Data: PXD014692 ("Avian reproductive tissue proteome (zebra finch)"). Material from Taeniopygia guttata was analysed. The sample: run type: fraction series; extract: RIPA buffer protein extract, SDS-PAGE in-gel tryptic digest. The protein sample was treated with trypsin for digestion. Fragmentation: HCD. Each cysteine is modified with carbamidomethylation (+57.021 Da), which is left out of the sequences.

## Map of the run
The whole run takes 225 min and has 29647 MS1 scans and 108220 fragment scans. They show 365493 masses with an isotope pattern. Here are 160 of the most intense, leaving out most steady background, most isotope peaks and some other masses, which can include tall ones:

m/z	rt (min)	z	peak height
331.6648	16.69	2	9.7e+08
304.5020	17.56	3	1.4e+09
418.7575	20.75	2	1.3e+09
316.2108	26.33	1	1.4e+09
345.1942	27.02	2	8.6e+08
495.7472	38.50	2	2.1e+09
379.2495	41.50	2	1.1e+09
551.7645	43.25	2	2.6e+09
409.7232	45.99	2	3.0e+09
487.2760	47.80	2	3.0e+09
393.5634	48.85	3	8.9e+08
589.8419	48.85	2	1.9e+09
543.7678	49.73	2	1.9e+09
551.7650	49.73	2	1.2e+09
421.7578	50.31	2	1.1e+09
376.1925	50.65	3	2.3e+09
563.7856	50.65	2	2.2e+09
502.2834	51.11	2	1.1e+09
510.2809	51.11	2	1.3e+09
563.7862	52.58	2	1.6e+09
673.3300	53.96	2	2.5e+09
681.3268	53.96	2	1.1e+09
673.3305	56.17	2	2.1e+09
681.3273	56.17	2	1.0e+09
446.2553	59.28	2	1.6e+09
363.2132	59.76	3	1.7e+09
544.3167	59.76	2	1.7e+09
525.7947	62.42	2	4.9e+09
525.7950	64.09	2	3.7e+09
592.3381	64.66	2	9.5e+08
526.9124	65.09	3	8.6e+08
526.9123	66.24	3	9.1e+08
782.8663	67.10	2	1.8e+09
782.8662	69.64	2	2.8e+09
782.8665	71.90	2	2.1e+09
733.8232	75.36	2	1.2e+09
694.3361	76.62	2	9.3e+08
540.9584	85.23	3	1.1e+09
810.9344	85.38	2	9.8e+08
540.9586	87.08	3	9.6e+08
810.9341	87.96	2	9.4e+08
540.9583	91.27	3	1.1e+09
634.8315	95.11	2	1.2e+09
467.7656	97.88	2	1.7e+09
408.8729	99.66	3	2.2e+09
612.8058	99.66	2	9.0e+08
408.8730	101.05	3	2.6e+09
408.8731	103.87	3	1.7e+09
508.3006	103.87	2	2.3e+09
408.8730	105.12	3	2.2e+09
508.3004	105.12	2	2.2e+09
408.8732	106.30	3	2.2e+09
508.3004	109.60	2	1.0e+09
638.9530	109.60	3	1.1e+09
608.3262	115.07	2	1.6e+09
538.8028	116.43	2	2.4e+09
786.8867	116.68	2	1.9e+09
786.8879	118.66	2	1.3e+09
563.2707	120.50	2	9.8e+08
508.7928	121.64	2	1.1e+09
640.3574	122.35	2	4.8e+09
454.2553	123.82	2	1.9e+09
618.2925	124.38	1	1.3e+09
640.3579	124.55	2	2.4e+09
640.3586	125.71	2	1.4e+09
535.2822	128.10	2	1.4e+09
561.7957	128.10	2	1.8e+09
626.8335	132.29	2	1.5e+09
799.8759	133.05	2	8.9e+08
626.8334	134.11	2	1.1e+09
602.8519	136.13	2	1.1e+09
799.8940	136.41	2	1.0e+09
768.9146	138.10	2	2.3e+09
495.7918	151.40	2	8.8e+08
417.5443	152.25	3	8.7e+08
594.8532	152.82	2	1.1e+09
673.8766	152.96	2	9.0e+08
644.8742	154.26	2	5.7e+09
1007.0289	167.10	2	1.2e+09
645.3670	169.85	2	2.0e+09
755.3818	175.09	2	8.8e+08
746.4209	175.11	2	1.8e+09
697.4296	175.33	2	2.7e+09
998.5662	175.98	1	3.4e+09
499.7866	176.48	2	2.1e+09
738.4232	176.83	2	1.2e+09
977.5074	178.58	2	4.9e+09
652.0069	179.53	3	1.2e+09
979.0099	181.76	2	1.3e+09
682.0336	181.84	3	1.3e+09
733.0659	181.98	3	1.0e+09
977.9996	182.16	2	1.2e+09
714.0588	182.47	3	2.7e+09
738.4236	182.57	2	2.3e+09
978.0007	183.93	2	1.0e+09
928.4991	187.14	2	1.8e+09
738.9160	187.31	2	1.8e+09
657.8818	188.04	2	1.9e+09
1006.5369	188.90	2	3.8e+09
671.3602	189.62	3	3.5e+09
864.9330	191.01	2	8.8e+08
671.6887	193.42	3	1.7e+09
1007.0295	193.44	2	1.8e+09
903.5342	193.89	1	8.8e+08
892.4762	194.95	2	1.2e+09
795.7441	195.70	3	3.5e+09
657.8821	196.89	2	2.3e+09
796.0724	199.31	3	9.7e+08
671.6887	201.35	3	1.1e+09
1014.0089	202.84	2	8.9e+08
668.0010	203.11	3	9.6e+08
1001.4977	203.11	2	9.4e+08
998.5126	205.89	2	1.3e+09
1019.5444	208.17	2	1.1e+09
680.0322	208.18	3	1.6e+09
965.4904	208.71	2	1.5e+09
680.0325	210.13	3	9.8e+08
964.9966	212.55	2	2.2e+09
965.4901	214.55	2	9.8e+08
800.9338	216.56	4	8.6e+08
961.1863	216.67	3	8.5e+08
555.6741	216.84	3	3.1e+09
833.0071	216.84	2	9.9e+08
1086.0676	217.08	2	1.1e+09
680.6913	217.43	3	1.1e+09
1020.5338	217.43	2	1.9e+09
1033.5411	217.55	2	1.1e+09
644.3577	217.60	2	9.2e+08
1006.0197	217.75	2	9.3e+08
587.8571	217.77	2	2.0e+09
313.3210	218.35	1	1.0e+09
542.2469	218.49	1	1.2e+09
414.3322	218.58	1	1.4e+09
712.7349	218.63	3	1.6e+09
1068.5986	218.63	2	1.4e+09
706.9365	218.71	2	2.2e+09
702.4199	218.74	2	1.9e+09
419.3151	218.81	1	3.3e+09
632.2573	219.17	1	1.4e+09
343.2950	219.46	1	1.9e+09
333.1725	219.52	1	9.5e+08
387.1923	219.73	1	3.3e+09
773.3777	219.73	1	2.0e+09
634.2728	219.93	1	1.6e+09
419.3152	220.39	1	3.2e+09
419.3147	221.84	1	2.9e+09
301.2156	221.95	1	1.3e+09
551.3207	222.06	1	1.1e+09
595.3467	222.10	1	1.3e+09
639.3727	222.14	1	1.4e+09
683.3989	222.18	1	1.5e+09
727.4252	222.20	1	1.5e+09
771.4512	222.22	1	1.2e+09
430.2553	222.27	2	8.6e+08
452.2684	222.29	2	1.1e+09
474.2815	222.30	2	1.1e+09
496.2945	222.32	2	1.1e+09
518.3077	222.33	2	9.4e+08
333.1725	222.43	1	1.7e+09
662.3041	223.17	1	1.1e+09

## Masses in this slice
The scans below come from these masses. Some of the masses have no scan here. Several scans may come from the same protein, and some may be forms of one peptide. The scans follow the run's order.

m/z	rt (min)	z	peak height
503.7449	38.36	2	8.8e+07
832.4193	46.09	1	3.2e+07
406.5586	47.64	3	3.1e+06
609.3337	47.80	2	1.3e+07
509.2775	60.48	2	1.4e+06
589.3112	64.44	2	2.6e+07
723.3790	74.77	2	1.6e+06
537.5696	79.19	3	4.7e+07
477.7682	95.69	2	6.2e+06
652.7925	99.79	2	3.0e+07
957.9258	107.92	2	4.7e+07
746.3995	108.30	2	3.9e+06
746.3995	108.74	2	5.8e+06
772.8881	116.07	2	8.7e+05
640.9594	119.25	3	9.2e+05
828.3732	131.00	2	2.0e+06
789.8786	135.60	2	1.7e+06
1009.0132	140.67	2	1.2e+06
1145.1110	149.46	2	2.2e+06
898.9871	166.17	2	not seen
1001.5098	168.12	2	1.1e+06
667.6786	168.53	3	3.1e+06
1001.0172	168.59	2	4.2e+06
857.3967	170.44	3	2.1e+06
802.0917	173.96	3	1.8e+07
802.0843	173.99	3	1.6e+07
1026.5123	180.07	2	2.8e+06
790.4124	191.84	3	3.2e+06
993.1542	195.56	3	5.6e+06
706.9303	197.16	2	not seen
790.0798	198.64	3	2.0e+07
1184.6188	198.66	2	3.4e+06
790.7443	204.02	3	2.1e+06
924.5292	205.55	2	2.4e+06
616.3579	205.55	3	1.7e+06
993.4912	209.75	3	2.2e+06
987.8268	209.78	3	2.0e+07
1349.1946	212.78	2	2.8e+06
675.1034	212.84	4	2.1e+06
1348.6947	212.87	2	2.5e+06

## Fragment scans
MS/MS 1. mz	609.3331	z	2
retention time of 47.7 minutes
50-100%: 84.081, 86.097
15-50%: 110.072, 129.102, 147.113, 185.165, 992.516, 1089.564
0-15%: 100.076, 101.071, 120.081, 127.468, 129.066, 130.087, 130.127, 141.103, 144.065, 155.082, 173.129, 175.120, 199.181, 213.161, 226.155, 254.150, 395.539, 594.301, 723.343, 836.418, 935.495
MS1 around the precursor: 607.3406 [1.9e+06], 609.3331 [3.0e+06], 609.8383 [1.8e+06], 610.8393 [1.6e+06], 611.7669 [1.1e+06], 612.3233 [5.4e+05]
Sequences that fit:
- KPGVLEASFNR [0.99]
From: COP9 signalosome complex subunit 8 (COPS8, A0A674GLB8)
Peaks accounted for: 175.120 y1, 594.301 y5, 723.343 y6, 836.418 y7, 935.495 y8, 992.516 y9, 1089.564 y10, 226.155 b2, 254.150 internal-PGV, 84.081 imm. K-NH3, 86.097 imm. L/I, 120.081 imm. F

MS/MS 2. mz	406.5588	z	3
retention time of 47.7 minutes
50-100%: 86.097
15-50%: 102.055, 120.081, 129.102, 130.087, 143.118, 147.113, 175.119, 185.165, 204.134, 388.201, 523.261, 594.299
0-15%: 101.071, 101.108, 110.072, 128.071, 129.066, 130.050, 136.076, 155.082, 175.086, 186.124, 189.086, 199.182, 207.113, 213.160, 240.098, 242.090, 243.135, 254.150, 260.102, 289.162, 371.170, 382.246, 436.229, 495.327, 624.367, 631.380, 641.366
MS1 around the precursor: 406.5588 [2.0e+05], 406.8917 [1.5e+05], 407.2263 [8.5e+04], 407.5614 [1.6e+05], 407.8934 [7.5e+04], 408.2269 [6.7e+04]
Sequences that fit:
- KPGVLEASFNR [0.99]
From: COP9 signalosome complex subunit 8 (COPS8, A0A674GLB8)
Peaks accounted for: 175.119 y1, 289.162 y2, 436.229 y3, 523.261 y4, 594.299 y5, 382.246 b4, 495.327 b5, 624.367 b6, 101.108 a1, 254.150 internal-PGV, 86.097 imm. L/I, 102.055 imm. E, 120.081 imm. F

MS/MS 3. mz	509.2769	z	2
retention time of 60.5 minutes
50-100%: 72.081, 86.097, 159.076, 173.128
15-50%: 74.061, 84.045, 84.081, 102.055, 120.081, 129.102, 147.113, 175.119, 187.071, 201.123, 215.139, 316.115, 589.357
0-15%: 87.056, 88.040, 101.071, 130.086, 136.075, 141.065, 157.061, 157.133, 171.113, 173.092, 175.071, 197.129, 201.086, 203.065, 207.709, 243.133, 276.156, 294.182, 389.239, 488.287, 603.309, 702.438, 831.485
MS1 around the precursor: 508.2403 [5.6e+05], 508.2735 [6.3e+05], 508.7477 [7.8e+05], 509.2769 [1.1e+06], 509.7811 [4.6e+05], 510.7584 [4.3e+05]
Sequences that fit:
- DAEITVLEK [0.99]
From: Chromosome 21 C1orf50 homolog (C21H1orf50, H1A3R8)
Peaks accounted for: 147.113 y1, 276.156 y2, 389.239 y3, 589.357 y5, 702.438 y6, 831.485 y7, 187.071 b2, 316.115 b3, 129.102 y1-H2O, 130.086 y1-NH3, 88.040 a1, 159.076 a2, 173.092 internal-AE-CO, 173.128 internal-TV-CO, 197.129 internal-IT-H2O, 201.086 internal-AE, 201.123 internal-TV, 215.139 internal-IT, 243.133 internal-EI, 72.081 imm. V, 74.061 imm. T, 84.045 imm. E-H2O, 84.081 imm. K-NH3, 86.097 imm. L/I, 102.055 imm. E

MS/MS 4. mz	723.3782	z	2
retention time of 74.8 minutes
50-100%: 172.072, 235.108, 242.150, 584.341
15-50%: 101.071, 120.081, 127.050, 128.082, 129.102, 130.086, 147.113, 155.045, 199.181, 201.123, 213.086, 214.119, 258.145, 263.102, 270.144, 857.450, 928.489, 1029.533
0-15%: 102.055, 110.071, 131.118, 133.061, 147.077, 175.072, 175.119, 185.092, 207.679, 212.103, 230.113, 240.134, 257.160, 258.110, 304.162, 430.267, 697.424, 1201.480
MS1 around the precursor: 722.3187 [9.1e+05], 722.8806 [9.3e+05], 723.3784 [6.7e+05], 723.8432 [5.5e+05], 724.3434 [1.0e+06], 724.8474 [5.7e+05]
Sequences that fit:
- SSIQTACLPGPSVK isolated at M+1 [0.99]
From: Acrosin (LOC100221796, A0A674H1U1)
Peaks accounted for: 147.113 y1, 430.267 y4, 584.341 y6, 697.424 y7, 857.450 y8, 928.489 y9, 1029.533 y10, 175.072 b2, 129.102 y1-H2O, 130.086 y1-NH3, 270.144 b3-H2O, 147.077 a2, 101.071 imm. Q

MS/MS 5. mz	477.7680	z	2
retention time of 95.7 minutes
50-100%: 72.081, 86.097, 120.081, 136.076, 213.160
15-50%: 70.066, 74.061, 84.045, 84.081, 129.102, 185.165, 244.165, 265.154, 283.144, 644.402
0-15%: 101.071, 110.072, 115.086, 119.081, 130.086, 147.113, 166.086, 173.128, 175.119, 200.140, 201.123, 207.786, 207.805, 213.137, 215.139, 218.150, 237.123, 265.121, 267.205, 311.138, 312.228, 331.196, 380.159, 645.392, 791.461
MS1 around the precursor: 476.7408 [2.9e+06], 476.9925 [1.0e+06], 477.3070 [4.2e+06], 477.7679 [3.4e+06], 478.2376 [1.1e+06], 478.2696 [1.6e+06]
Sequences that fit:
- YFSILSPK [0.99]
From: Chromosome 21 C1orf50 homolog (C21H1orf50, H1A3R8)
Peaks accounted for: 147.113 y1, 244.165 y2, 331.196 y3, 644.402 y6, 791.461 y7, 311.138 b2, 129.102 y1-H2O, 130.086 y1-NH3, 380.159 b3-H2O, 283.144 a2, 173.128 internal-SI-CO, 201.123 internal-SI, 70.066 imm. P, 84.081 imm. K-NH3, 86.097 imm. L/I, 120.081 imm. F, 136.076 imm. Y

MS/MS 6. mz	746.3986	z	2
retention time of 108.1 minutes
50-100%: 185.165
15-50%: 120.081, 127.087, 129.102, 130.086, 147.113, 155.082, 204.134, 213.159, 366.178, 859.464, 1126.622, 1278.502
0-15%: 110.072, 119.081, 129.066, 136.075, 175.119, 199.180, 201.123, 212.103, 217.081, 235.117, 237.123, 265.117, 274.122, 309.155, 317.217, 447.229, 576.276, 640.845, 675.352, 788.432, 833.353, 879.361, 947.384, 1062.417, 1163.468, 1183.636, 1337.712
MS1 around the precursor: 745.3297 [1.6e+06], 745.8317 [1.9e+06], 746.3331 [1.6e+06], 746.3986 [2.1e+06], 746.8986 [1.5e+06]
Sequences that fit:
- GPGPGPGLALVEGSAGR [0.99]
From: Chromosome 21 C1orf50 homolog (C21H1orf50, H1A3R8)
Peaks accounted for: 175.119 y1, 447.229 y5, 576.276 y6, 675.352 y7, 788.432 y8, 859.464 y9, 1126.622 y12, 1183.636 y13, 640.845 y14++, 1337.712 y15, 155.082 b2, 212.103 b3, 309.155 b4, 366.178 b5, 127.087 a2

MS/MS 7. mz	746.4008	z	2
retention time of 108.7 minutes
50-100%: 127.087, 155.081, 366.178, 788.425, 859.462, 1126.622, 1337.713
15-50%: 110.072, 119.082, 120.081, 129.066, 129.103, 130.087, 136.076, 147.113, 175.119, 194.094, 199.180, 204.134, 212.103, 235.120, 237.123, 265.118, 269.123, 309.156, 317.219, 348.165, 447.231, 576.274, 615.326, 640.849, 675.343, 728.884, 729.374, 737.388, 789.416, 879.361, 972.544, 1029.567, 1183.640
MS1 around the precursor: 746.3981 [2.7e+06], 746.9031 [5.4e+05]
Same precursor as scan 6. Recurring here: that scan's y6, y7, y8, y9, y12, y13, y14++ and y15.
Sequences that fit:
- GPGPGPGLALVEGSAGR [0.99]
From: Chromosome 21 C1orf50 homolog (C21H1orf50, H1A3R8)
Peaks accounted for: 175.119 y1, 447.231 y5, 576.274 y6, 675.343 y7, 788.425 y8, 859.462 y9, 972.544 y10, 1029.567 y11, 1126.622 y12, 1183.640 y13, 640.849 y14++, 1337.713 y15, 155.081 b2, 212.103 b3, 309.156 b4, 366.178 b5, 194.094 b3-H2O, 348.165 b5-H2O, 615.326 b8-H2O, 127.087 a2, 737.388 parent-H2O++, 129.066 internal-AG

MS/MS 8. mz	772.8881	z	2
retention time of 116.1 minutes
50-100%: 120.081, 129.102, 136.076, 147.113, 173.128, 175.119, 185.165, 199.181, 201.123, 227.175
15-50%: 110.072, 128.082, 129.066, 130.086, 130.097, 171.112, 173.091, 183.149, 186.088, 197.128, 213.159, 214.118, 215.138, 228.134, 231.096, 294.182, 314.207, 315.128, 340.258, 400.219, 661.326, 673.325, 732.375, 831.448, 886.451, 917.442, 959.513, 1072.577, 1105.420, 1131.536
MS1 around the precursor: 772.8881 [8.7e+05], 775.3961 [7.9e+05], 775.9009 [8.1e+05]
Sequences that fit:
- SANAELGAVWSVGQR [0.90]
From: COP9 signalosome complex subunit 8 (COPS8, A0A674GLB8)
Peaks accounted for: 175.119 y1, 732.375 y6, 831.448 y7, 959.513 y9, 1072.577 y10

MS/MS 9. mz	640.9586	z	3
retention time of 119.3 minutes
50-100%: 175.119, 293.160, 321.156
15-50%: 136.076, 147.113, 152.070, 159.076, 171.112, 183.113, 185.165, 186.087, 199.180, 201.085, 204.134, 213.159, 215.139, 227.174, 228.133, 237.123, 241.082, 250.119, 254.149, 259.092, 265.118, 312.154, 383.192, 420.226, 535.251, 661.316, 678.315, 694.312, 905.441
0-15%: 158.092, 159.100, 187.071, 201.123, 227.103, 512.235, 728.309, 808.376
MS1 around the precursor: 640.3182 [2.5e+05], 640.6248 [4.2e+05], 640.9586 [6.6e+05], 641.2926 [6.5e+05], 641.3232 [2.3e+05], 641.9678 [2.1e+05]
Sequences that fit:
- LQHDM[Oxidation]SWTPFEDIER isolated at M+1 [0.80]
- none of these [0.20]
From: Chromosome 21 C1orf50 homolog (C21H1orf50, H1A3R8), if the peptide is right
Peaks accounted for: 175.119 y1, 661.316 y5, 808.376 y6, 905.441 y7, 728.309 b6, 158.092 y1-NH3

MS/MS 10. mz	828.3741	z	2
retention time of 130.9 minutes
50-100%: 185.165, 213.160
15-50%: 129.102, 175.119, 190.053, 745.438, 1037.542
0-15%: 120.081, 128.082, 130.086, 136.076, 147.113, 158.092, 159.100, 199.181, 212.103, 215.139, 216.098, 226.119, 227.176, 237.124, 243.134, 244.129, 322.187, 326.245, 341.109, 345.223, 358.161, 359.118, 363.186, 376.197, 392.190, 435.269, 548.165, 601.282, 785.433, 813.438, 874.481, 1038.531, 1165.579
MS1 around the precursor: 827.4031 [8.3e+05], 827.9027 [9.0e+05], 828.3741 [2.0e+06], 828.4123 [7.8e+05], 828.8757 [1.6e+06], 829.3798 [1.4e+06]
Sequences that fit:
- [Acetyl]-M[Oxidation]EGDGAYEPGFVGIR [0.99]
From: DNA-directed RNA polymerase II subunit RPB9 (POLR2I, A0A674GLA3)
Peaks accounted for: 175.119 y1, 345.223 y3, 745.438 y7, 874.481 y8, 1037.542 y9, 190.053 b1, 548.165 b5, 158.092 y1-NH3, 359.118 internal-EGDG, 120.081 imm. F, 136.076 imm. Y

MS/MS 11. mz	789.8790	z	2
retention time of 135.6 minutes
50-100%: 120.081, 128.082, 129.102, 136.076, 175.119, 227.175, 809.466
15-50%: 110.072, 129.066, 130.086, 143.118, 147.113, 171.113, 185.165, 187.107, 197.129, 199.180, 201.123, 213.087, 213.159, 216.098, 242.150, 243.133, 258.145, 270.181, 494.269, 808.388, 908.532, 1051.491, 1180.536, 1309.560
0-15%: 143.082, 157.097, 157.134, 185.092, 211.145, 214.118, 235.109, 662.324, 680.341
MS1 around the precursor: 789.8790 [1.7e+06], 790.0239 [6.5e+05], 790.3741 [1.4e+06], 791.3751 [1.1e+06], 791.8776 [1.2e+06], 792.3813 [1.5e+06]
Sequences that fit:
- GVLEQ[Deamidated]GWQADFATR [0.99]
From: COP9 signalosome complex subunit 8 (COPS8, A0A674GLB8)
Peaks accounted for: 175.119 y1, 494.269 y4, 680.341 y6, 808.388 y7, 1051.491 y9, 1180.536 y10, 1309.560 y11, 157.097 b2, 270.181 b3, 662.324 y6-H2O, 129.102 a2, 120.081 imm. F

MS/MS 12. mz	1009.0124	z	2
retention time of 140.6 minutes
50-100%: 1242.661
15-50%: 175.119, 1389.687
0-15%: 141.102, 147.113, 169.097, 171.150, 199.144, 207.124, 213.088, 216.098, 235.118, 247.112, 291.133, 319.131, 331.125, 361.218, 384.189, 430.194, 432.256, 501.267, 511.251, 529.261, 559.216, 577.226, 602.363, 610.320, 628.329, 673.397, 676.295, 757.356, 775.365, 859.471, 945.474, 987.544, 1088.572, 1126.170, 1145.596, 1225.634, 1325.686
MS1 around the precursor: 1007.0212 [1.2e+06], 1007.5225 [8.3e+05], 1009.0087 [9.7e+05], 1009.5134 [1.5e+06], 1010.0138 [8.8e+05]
Sequences that fit:
- VVGGTDVM[Oxidation]PGTGAWAGIASVR [0.99]
From: Acrosin (LOC100221796, A0A674H1U1)
Peaks accounted for: 175.119 y1, 361.218 y3, 432.256 y4, 602.363 y6, 673.397 y7, 859.471 y8, 987.544 y10, 1088.572 y11, 1145.596 y12, 1242.661 y13, 1389.687 y14, 199.144 b2, 529.261 b6, 628.329 b7, 775.365 b8, 1225.634 y13-NH3, 1325.686 y14-CH4SO, 511.251 b6-H2O, 610.320 b7-H2O, 757.356 b8-H2O, 171.150 a2, 501.267 a6, 216.098 internal-GGT, 247.112 internal-VM[Oxidation], 331.125 internal-GGTD, 384.189 internal-PGTGA

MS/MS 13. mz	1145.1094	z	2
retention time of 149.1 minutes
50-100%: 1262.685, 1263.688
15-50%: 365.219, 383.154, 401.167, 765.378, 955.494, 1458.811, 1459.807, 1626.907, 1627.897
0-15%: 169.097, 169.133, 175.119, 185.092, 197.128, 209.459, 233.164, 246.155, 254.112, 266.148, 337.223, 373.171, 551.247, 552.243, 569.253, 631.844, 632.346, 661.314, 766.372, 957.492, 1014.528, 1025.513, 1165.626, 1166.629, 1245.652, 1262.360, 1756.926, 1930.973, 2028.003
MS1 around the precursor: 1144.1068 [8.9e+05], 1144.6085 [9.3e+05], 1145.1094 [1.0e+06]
Sequences that fit:
- FIPSSEPAPVPPIPNEQQLAR isolated at M+2 [0.90]
From: COP9 signalosome complex subunit 8 (COPS8, A0A674GLB8)
Peaks accounted for: 175.119 y1, 246.155 y2, 955.494 y8, 1165.626 y10, 1262.685 y11, 631.844 y11++, 1458.811 y13, 1626.907 y15, 661.314 b6, 1025.513 b10, 1245.652 y11-NH3, 233.164 a2, 266.148 internal-PAP, 365.219 internal-PAPV, 401.167 internal-PSSE, 569.253 internal-PSSEPA, 632.346 y11++ isotope, 1166.629 y10 isotope, 1263.688 y11 isotope, 1459.807 y13 isotope, 1627.897 y15 isotope

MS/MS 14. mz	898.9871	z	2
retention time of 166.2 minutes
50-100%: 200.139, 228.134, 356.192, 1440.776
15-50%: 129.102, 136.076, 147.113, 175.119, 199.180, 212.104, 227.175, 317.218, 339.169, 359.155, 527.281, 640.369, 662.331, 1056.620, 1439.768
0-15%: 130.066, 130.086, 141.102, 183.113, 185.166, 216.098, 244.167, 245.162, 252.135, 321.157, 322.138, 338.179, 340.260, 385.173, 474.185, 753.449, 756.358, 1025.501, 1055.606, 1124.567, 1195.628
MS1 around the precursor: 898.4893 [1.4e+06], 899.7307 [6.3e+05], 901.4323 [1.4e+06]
Sequences that fit:
- NLQPGTEYTVYLVAVK isolated at M+2 [0.80]
- none of these [0.20]
From: Fibronectin (FN1, A0A674GYU0), if the peptide is right
Peaks accounted for: 147.113 y1, 317.218 y3, 1055.606 y9, 1439.768 y13, 228.134 b2, 356.192 b3, 129.102 y1-H2O, 130.086 y1-NH3, 338.179 b3-H2O, 339.169 b3-NH3, 200.139 a2, 385.173 internal-PGTE, 136.076 imm. Y, 1440.776 y13 isotope

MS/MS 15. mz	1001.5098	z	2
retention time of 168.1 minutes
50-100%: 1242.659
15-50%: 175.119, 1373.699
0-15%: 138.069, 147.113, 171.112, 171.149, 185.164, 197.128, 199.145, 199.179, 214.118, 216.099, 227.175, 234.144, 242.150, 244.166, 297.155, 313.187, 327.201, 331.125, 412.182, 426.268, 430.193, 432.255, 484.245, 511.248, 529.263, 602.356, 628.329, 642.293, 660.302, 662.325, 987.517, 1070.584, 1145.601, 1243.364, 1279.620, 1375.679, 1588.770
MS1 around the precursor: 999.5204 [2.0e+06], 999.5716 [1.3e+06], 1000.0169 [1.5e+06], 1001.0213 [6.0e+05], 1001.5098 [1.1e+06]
Sequences that fit:
- VVGGTDVMPGTGAWAGIASVR isolated at M+1 [0.90]
From: Acrosin (LOC100221796, A0A674H1U1)
Peaks accounted for: 175.119 y1, 432.255 y4, 602.356 y6, 1145.601 y12, 1242.659 y13, 1373.699 y14, 199.145 b2, 313.187 b4, 529.263 b6, 628.329 b7, 1070.584 y11-H2O, 511.248 b6-H2O, 171.149 a2, 171.112 internal-GI, 214.118 internal-VGG, 216.099 internal-GGT, 242.150 internal-AGI, 331.125 internal-GGTD

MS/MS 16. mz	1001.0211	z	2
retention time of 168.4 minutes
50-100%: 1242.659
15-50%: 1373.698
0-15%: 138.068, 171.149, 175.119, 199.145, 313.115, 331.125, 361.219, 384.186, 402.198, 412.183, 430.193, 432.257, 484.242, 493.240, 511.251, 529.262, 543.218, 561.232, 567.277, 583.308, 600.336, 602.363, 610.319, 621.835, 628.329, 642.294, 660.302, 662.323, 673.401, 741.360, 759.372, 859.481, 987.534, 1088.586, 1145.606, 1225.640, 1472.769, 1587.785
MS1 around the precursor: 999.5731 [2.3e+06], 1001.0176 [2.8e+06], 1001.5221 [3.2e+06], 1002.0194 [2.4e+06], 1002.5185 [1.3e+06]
Against scan 12, this peptide measures about 15.98 Da lighter. The peaks in common include scan 12's y4, y6, y7, y8, y10, y11, y12 and y13. Shifted by that mass: scan 12's b8 to 759.372, y14 to 1373.698.
Sequences that fit:
- VVGGTDVMPGTGAWAGIASVR [0.90]
From: Acrosin (LOC100221796, A0A674H1U1)
Peaks accounted for: 175.119 y1, 361.219 y3, 432.257 y4, 602.363 y6, 673.401 y7, 859.481 y8, 987.534 y10, 1088.586 y11, 1145.606 y12, 1242.659 y13, 621.835 y13++, 1373.698 y14, 1472.769 y15, 1587.785 y16, 199.145 b2, 529.262 b6, 628.329 b7, 759.372 b8, 1225.640 y13-NH3, 511.251 b6-H2O, 610.319 b7-H2O, 741.360 b8-H2O, 171.149 a2, 600.336 a7, 331.125 internal-GGTD, 384.186 internal-PGTGA

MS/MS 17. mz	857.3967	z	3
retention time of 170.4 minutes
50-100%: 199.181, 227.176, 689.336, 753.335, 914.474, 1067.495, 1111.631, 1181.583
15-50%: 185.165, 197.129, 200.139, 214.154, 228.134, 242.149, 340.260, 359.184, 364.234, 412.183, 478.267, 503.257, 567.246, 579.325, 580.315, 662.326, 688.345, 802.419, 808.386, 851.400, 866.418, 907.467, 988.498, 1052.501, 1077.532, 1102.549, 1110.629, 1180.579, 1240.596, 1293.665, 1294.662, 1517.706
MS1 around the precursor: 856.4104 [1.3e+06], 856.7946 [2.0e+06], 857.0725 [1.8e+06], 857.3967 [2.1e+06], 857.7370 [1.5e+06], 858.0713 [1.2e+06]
Sequences that fit:
- RPAVSSSTQYYYNWIWSTM[Oxidation]GR isolated at M+1 [0.50]
- RPAVSSSTQYYYN[Deamidated]WIWSTM[Oxidation]GR [0.35]
The extra dalton could be deamidation or an isotope peak.
From: Acrosin (LOC100221796, A0A674H1U1)
Peaks accounted for (first sequence): 753.335 y6, 866.418 y7, 1052.501 y8, 914.474 b9, 1077.532 b10, 1240.596 b11, 1517.706 b13, 503.257 y5-CH4SO, 689.336 y6-CH4SO, 802.419 y7-CH4SO, 988.498 y8-CH4SO, 1102.549 y9-CH4SO, 580.315 b6-H2O, 851.400 parent-NH3+++

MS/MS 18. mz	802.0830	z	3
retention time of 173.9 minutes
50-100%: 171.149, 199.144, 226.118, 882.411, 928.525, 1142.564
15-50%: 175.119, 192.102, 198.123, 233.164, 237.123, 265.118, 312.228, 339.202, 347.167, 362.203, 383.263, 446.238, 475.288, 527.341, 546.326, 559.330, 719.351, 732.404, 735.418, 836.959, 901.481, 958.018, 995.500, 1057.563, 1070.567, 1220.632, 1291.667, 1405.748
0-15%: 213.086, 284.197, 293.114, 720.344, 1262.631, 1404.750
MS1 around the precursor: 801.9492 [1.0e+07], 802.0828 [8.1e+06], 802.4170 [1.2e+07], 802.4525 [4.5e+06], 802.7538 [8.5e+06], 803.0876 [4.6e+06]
Sequences that fit:
- YTPQLEYNDVALLELDRPVR [0.90]
From: Acrosin (LOC100221796, A0A674H1U1)
Peaks accounted for: 175.119 y1, 527.341 y4, 836.959 y14++, 901.481 y15++, 958.018 y16++, 1070.567 y18++, 265.118 b2, 237.123 a2

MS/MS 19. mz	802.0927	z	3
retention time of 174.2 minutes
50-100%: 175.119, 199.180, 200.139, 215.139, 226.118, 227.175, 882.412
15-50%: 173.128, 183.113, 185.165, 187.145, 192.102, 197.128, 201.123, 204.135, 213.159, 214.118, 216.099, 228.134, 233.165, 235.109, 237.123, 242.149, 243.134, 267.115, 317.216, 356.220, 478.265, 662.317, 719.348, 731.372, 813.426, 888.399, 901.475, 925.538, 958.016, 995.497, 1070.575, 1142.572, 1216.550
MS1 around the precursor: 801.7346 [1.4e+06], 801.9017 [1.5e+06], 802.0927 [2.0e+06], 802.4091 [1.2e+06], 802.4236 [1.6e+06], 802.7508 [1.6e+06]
Same precursor as scan 18 and at about the same time. The peaks in common include scan 18's y1, y15++, y16++ and y18++.
Sequences that fit:
- YTPQLEYNDVALLELDRPVR [0.60]
- none of these [0.40]
From: Acrosin (LOC100221796, A0A674H1U1), if the peptide is right
Peaks accounted for: 175.119 y1, 901.475 y15++, 958.016 y16++, 1070.575 y18++, 237.123 a2

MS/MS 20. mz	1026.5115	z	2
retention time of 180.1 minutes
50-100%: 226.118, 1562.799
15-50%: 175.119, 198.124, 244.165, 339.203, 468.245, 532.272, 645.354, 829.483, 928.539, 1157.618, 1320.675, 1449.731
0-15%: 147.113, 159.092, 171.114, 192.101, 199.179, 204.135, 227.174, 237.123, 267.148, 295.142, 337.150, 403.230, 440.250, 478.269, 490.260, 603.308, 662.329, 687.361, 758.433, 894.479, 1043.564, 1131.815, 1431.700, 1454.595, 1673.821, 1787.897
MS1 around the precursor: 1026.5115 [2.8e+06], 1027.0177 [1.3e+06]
Sequences that fit:
- YTPQLEYNDVALLELDR [0.99]
From: Acrosin (LOC100221796, A0A674H1U1)
Peaks accounted for: 175.119 y1, 403.230 y3, 532.272 y4, 645.354 y5, 758.433 y6, 829.483 y7, 928.539 y8, 1043.564 y9, 1157.618 y10, 1320.675 y11, 1449.731 y12, 1562.799 y13, 1787.897 y15, 894.479 y15++, 603.308 b5, 1431.700 y12-H2O, 1673.821 y14-NH3, 237.123 a2, 171.114 internal-VA, 198.124 internal-PQ-CO, 199.179 internal-LL-CO, 226.118 internal-PQ, 227.174 internal-LL, 339.203 internal-PQL, 440.250 internal-TPQL, 468.245 internal-PQLE

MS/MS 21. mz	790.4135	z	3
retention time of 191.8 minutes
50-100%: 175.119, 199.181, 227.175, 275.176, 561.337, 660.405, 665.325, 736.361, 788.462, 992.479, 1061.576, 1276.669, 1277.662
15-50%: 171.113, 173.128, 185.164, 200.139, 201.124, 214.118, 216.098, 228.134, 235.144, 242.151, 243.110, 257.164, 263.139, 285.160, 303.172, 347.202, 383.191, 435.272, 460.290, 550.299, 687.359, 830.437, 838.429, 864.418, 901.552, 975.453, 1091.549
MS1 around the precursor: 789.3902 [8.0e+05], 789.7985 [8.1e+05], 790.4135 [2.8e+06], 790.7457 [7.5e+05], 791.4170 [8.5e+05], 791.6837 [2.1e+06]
Sequences that fit:
- VGEPGDLVALAQQVQQAN[Deamidated]DFIR [0.90]
From: Chromosome 21 C1orf50 homolog (C21H1orf50, H1A3R8)
Peaks accounted for: 175.119 y1, 435.272 y3, 550.299 y4, 665.325 y5, 736.361 y6, 864.418 y7, 992.479 y8, 1091.549 y9, 383.191 b4, 838.429 b9, 975.453 y8-NH3

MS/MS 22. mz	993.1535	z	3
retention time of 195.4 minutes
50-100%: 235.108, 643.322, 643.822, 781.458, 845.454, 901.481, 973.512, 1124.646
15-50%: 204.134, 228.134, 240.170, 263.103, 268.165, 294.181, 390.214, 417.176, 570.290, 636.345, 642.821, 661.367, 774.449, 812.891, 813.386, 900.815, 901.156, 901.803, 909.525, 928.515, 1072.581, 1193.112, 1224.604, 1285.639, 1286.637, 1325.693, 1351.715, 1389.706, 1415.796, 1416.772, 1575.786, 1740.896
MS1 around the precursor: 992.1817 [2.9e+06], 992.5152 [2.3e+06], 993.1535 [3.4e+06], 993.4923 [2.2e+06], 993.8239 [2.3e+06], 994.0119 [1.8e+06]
Sequences that fit:
- DFPGIYTAISAHQ[Deamidated]WSETVQPIM[Oxidation]EALR [0.60]
- DFPGIYTAISAHQWSETVQPIM[Oxidation]EALR isolated at M+1 [0.30]
The extra dalton could be deamidation or an isotope peak.
From: COP9 signalosome complex subunit 8 (COPS8, A0A674GLB8)
Peaks accounted for (first sequence): 845.454 y7, 973.512 y8, 1072.581 y9, 1389.706 y12, 1575.786 y13, 1224.604 y21++, 263.103 b2, 417.176 b4, 781.458 y7-CH4SO, 1285.639 y11-NH3, 643.322 y11-NH3++, 235.108 a2, 268.165 internal-PGI, 643.822 y11-NH3++ isotope, 1286.637 y11-NH3 isotope

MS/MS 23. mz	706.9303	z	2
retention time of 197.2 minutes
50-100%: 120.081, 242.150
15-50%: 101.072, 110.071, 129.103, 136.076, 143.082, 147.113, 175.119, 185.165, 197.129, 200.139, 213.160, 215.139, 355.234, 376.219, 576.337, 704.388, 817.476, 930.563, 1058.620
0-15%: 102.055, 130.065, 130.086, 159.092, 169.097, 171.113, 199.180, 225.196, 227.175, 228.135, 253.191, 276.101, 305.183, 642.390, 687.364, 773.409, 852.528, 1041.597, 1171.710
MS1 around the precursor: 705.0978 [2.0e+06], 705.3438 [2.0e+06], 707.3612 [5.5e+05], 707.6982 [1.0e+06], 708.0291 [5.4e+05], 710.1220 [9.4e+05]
Sequences that fit:
- AAVLQLLQSLAGTK [0.99]
From: Coiled-coil domain-containing protein 103 (CCDC103, A0A674GAK2)
Peaks accounted for: 147.113 y1, 305.183 y3, 376.219 y4, 576.337 y6, 704.388 y7, 817.476 y8, 930.563 y9, 1058.620 y10, 1171.710 y11, 143.082 b2, 242.150 b3, 355.234 b4, 129.103 y1-H2O, 130.086 y1-NH3, 687.364 y7-NH3, 1041.597 y10-NH3, 171.113 internal-AV, 185.165 internal-VL-CO, 199.180 internal-LL-CO, 213.160 internal-VL, 227.175 internal-LL, 101.072 imm. Q

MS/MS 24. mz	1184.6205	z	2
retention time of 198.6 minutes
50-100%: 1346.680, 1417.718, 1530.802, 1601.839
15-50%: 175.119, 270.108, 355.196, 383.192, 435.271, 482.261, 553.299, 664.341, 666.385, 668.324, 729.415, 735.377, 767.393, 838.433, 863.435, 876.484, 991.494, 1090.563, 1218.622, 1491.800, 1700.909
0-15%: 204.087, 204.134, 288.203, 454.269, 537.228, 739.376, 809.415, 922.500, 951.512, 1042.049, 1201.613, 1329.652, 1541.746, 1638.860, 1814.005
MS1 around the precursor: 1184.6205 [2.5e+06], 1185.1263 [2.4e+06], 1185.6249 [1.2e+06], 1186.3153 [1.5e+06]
Relative to scan 21, the neutral mass is about 0.99 Da lighter. Recurring here: that scan's b4, b9, y1 and y3. Moved by the same mass: scan 21's y5 to 664.341, y6 to 735.377, y7 to 863.435, y8 to 991.494, y9 to 1090.563.
Sequences that fit:
- VGEPGDLVALAQQVQQANDFIR [0.99]
From: Chromosome 21 C1orf50 homolog (C21H1orf50, H1A3R8)
Peaks accounted for: 175.119 y1, 288.203 y2, 435.271 y3, 664.341 y5, 735.377 y6, 863.435 y7, 991.494 y8, 1090.563 y9, 1218.622 y10, 1346.680 y11, 1417.718 y12, 1530.802 y13, 1601.839 y14, 1700.909 y15, 1814.005 y16, 1042.049 y19++, 383.192 b4, 668.324 b7, 767.393 b8, 838.433 b9, 951.512 b10, 1329.652 y11-NH3, 537.228 b6-H2O, 355.196 a4, 270.108 internal-PGD, 482.261 internal-PGDLV, 553.299 internal-PGDLVA

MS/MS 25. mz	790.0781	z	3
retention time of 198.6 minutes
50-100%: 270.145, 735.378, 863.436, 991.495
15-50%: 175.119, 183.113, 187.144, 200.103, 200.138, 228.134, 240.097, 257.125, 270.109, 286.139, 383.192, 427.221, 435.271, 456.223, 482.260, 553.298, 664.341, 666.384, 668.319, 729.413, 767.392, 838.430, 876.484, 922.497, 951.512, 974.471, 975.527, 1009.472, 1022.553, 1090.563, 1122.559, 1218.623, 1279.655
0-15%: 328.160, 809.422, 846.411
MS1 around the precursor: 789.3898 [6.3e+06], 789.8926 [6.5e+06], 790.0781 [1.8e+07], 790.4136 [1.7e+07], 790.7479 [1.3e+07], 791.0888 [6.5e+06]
The same neutral mass as scan 24, at another charge and at about the same time. The peaks in common include that scan's y1, y3, y5, y6, y7, y8, y9 and y10.
Sequences that fit:
- VGEPGDLVALAQQVQQANDFIR [0.99]
From: Chromosome 21 C1orf50 homolog (C21H1orf50, H1A3R8)
Peaks accounted for: 175.119 y1, 435.271 y3, 664.341 y5, 735.378 y6, 863.436 y7, 991.495 y8, 1090.563 y9, 1218.623 y10, 286.139 b3, 383.192 b4, 668.319 b7, 767.392 b8, 838.430 b9, 951.512 b10, 1022.553 b11, 846.411 y7-NH3, 974.471 y8-NH3, 200.103 internal-AQ, 200.138 internal-QV-CO, 228.134 internal-QV, 257.125 internal-QQ, 270.109 internal-PGD, 328.160 internal-AQQ, 482.260 internal-PGDLV, 553.298 internal-PGDLVA

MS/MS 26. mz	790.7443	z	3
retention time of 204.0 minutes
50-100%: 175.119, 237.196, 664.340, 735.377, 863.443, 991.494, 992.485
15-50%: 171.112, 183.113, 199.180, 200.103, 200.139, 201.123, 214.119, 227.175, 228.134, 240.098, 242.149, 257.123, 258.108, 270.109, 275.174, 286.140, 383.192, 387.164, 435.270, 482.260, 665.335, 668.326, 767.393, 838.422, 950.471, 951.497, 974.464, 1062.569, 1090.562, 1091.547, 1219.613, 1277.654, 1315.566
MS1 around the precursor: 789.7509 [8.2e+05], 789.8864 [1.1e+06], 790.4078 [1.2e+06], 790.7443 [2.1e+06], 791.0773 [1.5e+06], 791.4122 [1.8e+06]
Sequences that fit:
- VGEPGDLVALAQQ[Deamidated]VQQANDFIR isolated at M+1 [0.50]
- VGEPGDLVALAQQVQ[Deamidated]QANDFIR isolated at M+1 [0.20]
- VGEPGDLVALAQQVQQANDFIR isolated at M+2 [0.10]
- VGEPGDLVALAQ[Deamidated]QVQQANDFIR isolated at M+1 [0.05]
The extra dalton could be deamidation or an isotope peak.
From: Chromosome 21 C1orf50 homolog (C21H1orf50, H1A3R8)
Peaks accounted for (first sequence): 175.119 y1, 435.270 y3, 664.340 y5, 735.377 y6, 863.443 y7, 991.494 y8, 1090.562 y9, 1219.613 y10, 286.140 b3, 383.192 b4, 668.326 b7, 767.393 b8, 838.422 b9, 974.464 y8-NH3, 665.335 y11-H2O++, 171.112 internal-VA, 200.103 internal-AQ, 200.139 internal-VQ-CO, 228.134 internal-VQ, 257.123 internal-QQ, 258.108 internal-QQ[Deamidated], 270.109 internal-PGD, 482.260 internal-PGDLV

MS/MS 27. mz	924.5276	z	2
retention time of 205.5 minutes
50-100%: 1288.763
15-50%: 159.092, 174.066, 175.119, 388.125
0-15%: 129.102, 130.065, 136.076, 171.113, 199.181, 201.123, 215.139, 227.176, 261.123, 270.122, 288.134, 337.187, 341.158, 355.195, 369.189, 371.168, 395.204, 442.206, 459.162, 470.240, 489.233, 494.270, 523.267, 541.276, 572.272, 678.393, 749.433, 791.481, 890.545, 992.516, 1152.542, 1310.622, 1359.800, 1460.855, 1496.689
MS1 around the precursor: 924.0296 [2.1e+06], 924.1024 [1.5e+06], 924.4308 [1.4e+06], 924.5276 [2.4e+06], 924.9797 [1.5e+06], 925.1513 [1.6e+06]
Sequences that fit:
- VTWTAPTSIVLSGFLVR isolated at M+1 [0.99]
From: Fibronectin (FN1, A0A674GYU0)
Peaks accounted for: 175.119 y1, 678.393 y6, 791.481 y7, 890.545 y8, 1288.763 y12, 1359.800 y13, 1460.855 y14, 201.123 b2, 369.189 b3-H2O, 470.240 b4-H2O, 541.276 b5-H2O, 270.122 internal-TW-H2O, 288.134 internal-TW, 159.092 imm. W

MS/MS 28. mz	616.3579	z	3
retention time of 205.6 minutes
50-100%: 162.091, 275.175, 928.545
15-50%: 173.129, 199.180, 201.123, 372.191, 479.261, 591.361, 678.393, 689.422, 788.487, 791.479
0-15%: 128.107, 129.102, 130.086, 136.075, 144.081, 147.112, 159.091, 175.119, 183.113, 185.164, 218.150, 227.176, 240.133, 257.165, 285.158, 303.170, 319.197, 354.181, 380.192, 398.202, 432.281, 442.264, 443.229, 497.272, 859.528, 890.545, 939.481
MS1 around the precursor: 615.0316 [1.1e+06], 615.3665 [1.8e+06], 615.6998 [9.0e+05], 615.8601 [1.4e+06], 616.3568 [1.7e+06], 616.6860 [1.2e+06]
Sequences that fit:
- VTWTAPTSIVLSGFLVR [0.90]
From: Fibronectin (FN1, A0A674GYU0)
Peaks accounted for: 175.119 y1, 591.361 y5, 678.393 y6, 791.479 y7, 890.545 y8, 201.123 b2, 183.113 b2-H2O, 173.129 a2, 159.091 imm. W

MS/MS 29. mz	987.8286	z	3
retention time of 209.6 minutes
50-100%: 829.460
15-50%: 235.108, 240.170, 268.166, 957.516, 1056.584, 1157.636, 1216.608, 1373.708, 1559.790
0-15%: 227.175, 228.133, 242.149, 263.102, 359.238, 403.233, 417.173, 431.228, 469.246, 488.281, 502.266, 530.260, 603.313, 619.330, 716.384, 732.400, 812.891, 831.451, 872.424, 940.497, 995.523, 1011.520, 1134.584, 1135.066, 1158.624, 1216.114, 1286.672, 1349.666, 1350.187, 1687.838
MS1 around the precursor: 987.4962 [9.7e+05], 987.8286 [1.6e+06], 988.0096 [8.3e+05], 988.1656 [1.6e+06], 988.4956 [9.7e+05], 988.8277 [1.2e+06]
Sequences that fit:
- DFPGIYTAISAHQWSETVQPIMEALR isolated at M+1 [0.98]
From: COP9 signalosome complex subunit 8 (COPS8, A0A674GLB8)
Peaks accounted for: 359.238 y3, 488.281 y4, 619.330 y5, 732.400 y6, 829.460 y7, 957.516 y8, 1056.584 y9, 1157.636 y10, 1286.672 y11, 1373.708 y12, 1559.790 y13, 1687.838 y14, 1134.584 y20++, 1216.114 y21++, 1349.666 y24++, 263.102 b2, 417.173 b4, 530.260 b5, 940.497 y8-NH3, 235.108 a2, 502.266 a5, 228.133 internal-VQ, 268.166 internal-PGI, 431.228 internal-PGIY, 603.313 internal-PGIYTA, 1216.608 y21++ isotope

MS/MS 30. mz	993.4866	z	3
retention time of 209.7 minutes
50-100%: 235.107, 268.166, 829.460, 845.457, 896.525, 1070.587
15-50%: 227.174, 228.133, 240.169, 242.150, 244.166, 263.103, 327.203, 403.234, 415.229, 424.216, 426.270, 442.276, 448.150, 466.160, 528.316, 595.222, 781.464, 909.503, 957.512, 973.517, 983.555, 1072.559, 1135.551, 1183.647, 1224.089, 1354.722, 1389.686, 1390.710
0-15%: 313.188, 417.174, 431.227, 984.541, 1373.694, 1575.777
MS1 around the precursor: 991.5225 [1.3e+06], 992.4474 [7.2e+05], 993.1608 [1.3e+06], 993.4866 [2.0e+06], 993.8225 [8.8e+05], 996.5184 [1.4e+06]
Sequences that fit:
- DFPGIYTAISAHQWSETVQPIM[Oxidation]EALR isolated at M+2 [0.75]
- DFPGIYTAISAHQ[Deamidated]WSETVQPIM[Oxidation]EALR isolated at M+1 [0.05]
- none of these [0.20]
The extra dalton could be deamidation or an isotope peak.
From: COP9 signalosome complex subunit 8 (COPS8, A0A674GLB8)
Peaks accounted for (first sequence): 845.457 y7, 973.517 y8, 1389.686 y12, 1575.777 y13, 1224.089 y21++, 263.103 b2, 417.174 b4, 235.107 a2, 268.166 internal-PGI, 415.229 internal-FPGI, 431.227 internal-PGIY

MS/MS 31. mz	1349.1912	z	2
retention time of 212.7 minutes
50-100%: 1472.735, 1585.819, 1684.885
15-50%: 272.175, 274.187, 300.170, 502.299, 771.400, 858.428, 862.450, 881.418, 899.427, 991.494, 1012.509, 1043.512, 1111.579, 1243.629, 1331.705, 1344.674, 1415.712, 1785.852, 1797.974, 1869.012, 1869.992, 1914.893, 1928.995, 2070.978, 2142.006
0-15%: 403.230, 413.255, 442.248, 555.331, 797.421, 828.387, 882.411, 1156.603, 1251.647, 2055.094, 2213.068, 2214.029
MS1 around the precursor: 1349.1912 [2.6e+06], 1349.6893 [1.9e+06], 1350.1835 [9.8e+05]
Sequences that fit:
- TNPLSEWAIVLGATSLGQSGPDVEVR isolated at M+1 [0.99]
From: Acrosin (LOC100221796, A0A674H1U1)
Peaks accounted for: 274.187 y2, 403.230 y3, 502.299 y4, 771.400 y7, 858.428 y8, 1043.512 y10, 1156.603 y11, 1243.629 y12, 1344.674 y13, 1415.712 y14, 1472.735 y15, 1585.819 y16, 1684.885 y17, 1797.974 y18, 1869.012 y19, 2055.094 y20, 828.387 b7, 899.427 b8, 1012.509 b9, 1111.579 b10, 881.418 b8-H2O

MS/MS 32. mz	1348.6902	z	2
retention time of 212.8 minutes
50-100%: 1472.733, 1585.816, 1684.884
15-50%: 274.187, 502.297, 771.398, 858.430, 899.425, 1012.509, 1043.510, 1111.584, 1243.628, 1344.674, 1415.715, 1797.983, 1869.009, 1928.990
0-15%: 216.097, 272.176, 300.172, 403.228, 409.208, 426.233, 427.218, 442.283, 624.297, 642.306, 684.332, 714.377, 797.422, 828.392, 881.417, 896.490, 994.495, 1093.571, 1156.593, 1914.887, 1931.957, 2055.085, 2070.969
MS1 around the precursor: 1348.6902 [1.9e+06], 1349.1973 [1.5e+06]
Sequences that fit:
- TNPLSEWAIVLGATSLGQSGPDVEVR [0.90]
From: Acrosin (LOC100221796, A0A674H1U1)
Peaks accounted for: 274.187 y2, 403.228 y3, 502.297 y4, 714.377 y6, 771.398 y7, 858.430 y8, 1043.510 y10, 1156.593 y11, 1243.628 y12, 1344.674 y13, 1415.715 y14, 1472.733 y15, 1585.816 y16, 1684.884 y17, 1797.983 y18, 1869.009 y19, 2055.085 y20, 216.097 b2, 426.233 b4, 642.306 b6, 828.392 b7, 899.425 b8, 1012.509 b9, 1111.584 b10, 409.208 b4-NH3, 624.297 b6-H2O, 881.417 b8-H2O, 994.495 b9-H2O, 1093.571 b10-H2O, 427.218 internal-PLSE, 684.332 internal-PLSEWA

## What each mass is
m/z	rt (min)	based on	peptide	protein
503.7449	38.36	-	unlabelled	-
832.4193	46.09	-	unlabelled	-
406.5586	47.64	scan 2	KPGVLEASFNR	COPS8
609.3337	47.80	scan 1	KPGVLEASFNR	COPS8
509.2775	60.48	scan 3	DAEITVLEK	C21H1orf50
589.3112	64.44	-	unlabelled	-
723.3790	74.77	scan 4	SSIQTACLPGPSVK isolated at M+1	Acrosin (A0A674H1U1)
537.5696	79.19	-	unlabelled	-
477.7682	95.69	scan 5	YFSILSPK	C21H1orf50
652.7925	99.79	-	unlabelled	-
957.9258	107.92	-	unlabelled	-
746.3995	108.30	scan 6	GPGPGPGLALVEGSAGR	C21H1orf50
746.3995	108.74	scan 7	GPGPGPGLALVEGSAGR	C21H1orf50
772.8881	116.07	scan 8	SANAELGAVWSVGQR	COPS8
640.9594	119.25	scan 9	LQHDM[Oxidation]SWTPFEDIER isolated at M+1 (uncertain)	C21H1orf50, if the peptide is right
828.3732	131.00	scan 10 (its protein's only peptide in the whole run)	[Acetyl]-M[Oxidation]EGDGAYEPGFVGIR	POLR2I (rests on one peptide)
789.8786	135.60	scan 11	GVLEQ[Deamidated]GWQADFATR	COPS8
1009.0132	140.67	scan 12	VVGGTDVM[Oxidation]PGTGAWAGIASVR	Acrosin (A0A674H1U1)
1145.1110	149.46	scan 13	FIPSSEPAPVPPIPNEQQLAR isolated at M+2	COPS8
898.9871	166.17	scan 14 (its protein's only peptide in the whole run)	NLQPGTEYTVYLVAVK isolated at M+2 (uncertain)	FN1, if the peptide is right (rests on one peptide)
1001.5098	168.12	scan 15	VVGGTDVMPGTGAWAGIASVR isolated at M+1	Acrosin (A0A674H1U1)
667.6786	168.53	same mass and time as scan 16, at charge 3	VVGGTDVMPGTGAWAGIASVR	Acrosin (A0A674H1U1)
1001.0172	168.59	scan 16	VVGGTDVMPGTGAWAGIASVR	Acrosin (A0A674H1U1)
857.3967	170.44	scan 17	RPAVSSSTQYYYNWIWSTM[Oxidation]GR isolated at M+1 (uncertain)	Acrosin (A0A674H1U1)
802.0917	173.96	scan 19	YTPQLEYNDVALLELDRPVR (uncertain)	Acrosin (A0A674H1U1), if the peptide is right
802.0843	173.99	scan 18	YTPQLEYNDVALLELDRPVR	Acrosin (A0A674H1U1)
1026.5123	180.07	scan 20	YTPQLEYNDVALLELDR	Acrosin (A0A674H1U1)
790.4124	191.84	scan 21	VGEPGDLVALAQQVQQAN[Deamidated]DFIR	C21H1orf50
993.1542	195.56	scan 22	DFPGIYTAISAHQ[Deamidated]WSETVQPIM[Oxidation]EALR (uncertain)	COPS8
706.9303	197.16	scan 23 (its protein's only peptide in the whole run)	AAVLQLLQSLAGTK	CCDC103 (rests on one peptide)
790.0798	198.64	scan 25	VGEPGDLVALAQQVQQANDFIR	C21H1orf50
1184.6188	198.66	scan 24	VGEPGDLVALAQQVQQANDFIR	C21H1orf50
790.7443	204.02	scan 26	VGEPGDLVALAQQ[Deamidated]VQQANDFIR isolated at M+1 (uncertain)	C21H1orf50
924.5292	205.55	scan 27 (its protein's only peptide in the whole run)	VTWTAPTSIVLSGFLVR isolated at M+1	FN1 (rests on one peptide)
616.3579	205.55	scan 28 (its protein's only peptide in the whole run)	VTWTAPTSIVLSGFLVR	FN1 (rests on one peptide)
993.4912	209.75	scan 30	DFPGIYTAISAHQWSETVQPIM[Oxidation]EALR isolated at M+2 (uncertain)	COPS8
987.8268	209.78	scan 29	DFPGIYTAISAHQWSETVQPIMEALR isolated at M+1	COPS8
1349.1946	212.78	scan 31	TNPLSEWAIVLGATSLGQSGPDVEVR isolated at M+1	Acrosin (A0A674H1U1)
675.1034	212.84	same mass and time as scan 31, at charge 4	TNPLSEWAIVLGATSLGQSGPDVEVR isolated at M+1	Acrosin (A0A674H1U1)
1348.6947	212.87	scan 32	TNPLSEWAIVLGATSLGQSGPDVEVR	Acrosin (A0A674H1U1)

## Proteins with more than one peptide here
- Scans 1, 2, 8, 11, 13, 22, 29 and 30: 5 peptides of COP9 signalosome complex subunit 8 (COPS8, A0A674GLB8). These scans cover residues 66-80, 85-110, 147-160 and 166-197 of its 207 residues.
- Scans 3, 5, 6, 7, 21, 24, 25 and 26: 4 peptides of Chromosome 21 C1orf50 homolog (C21H1orf50, H1A3R8). These scans cover residues 41-57, 61-82, 142-149 and 180-188 of its 209 residues. Scan 9 may belong here too.
- Scans 4, 12, 15, 16, 17, 18, 20, 31 and 32: 6 peptides of Acrosin (LOC100221796, A0A674H1U1). These scans cover residues 38-58, 91-116, 127-146, 149-162 and 260-280 of its 338 residues. Scan 19 may belong here too.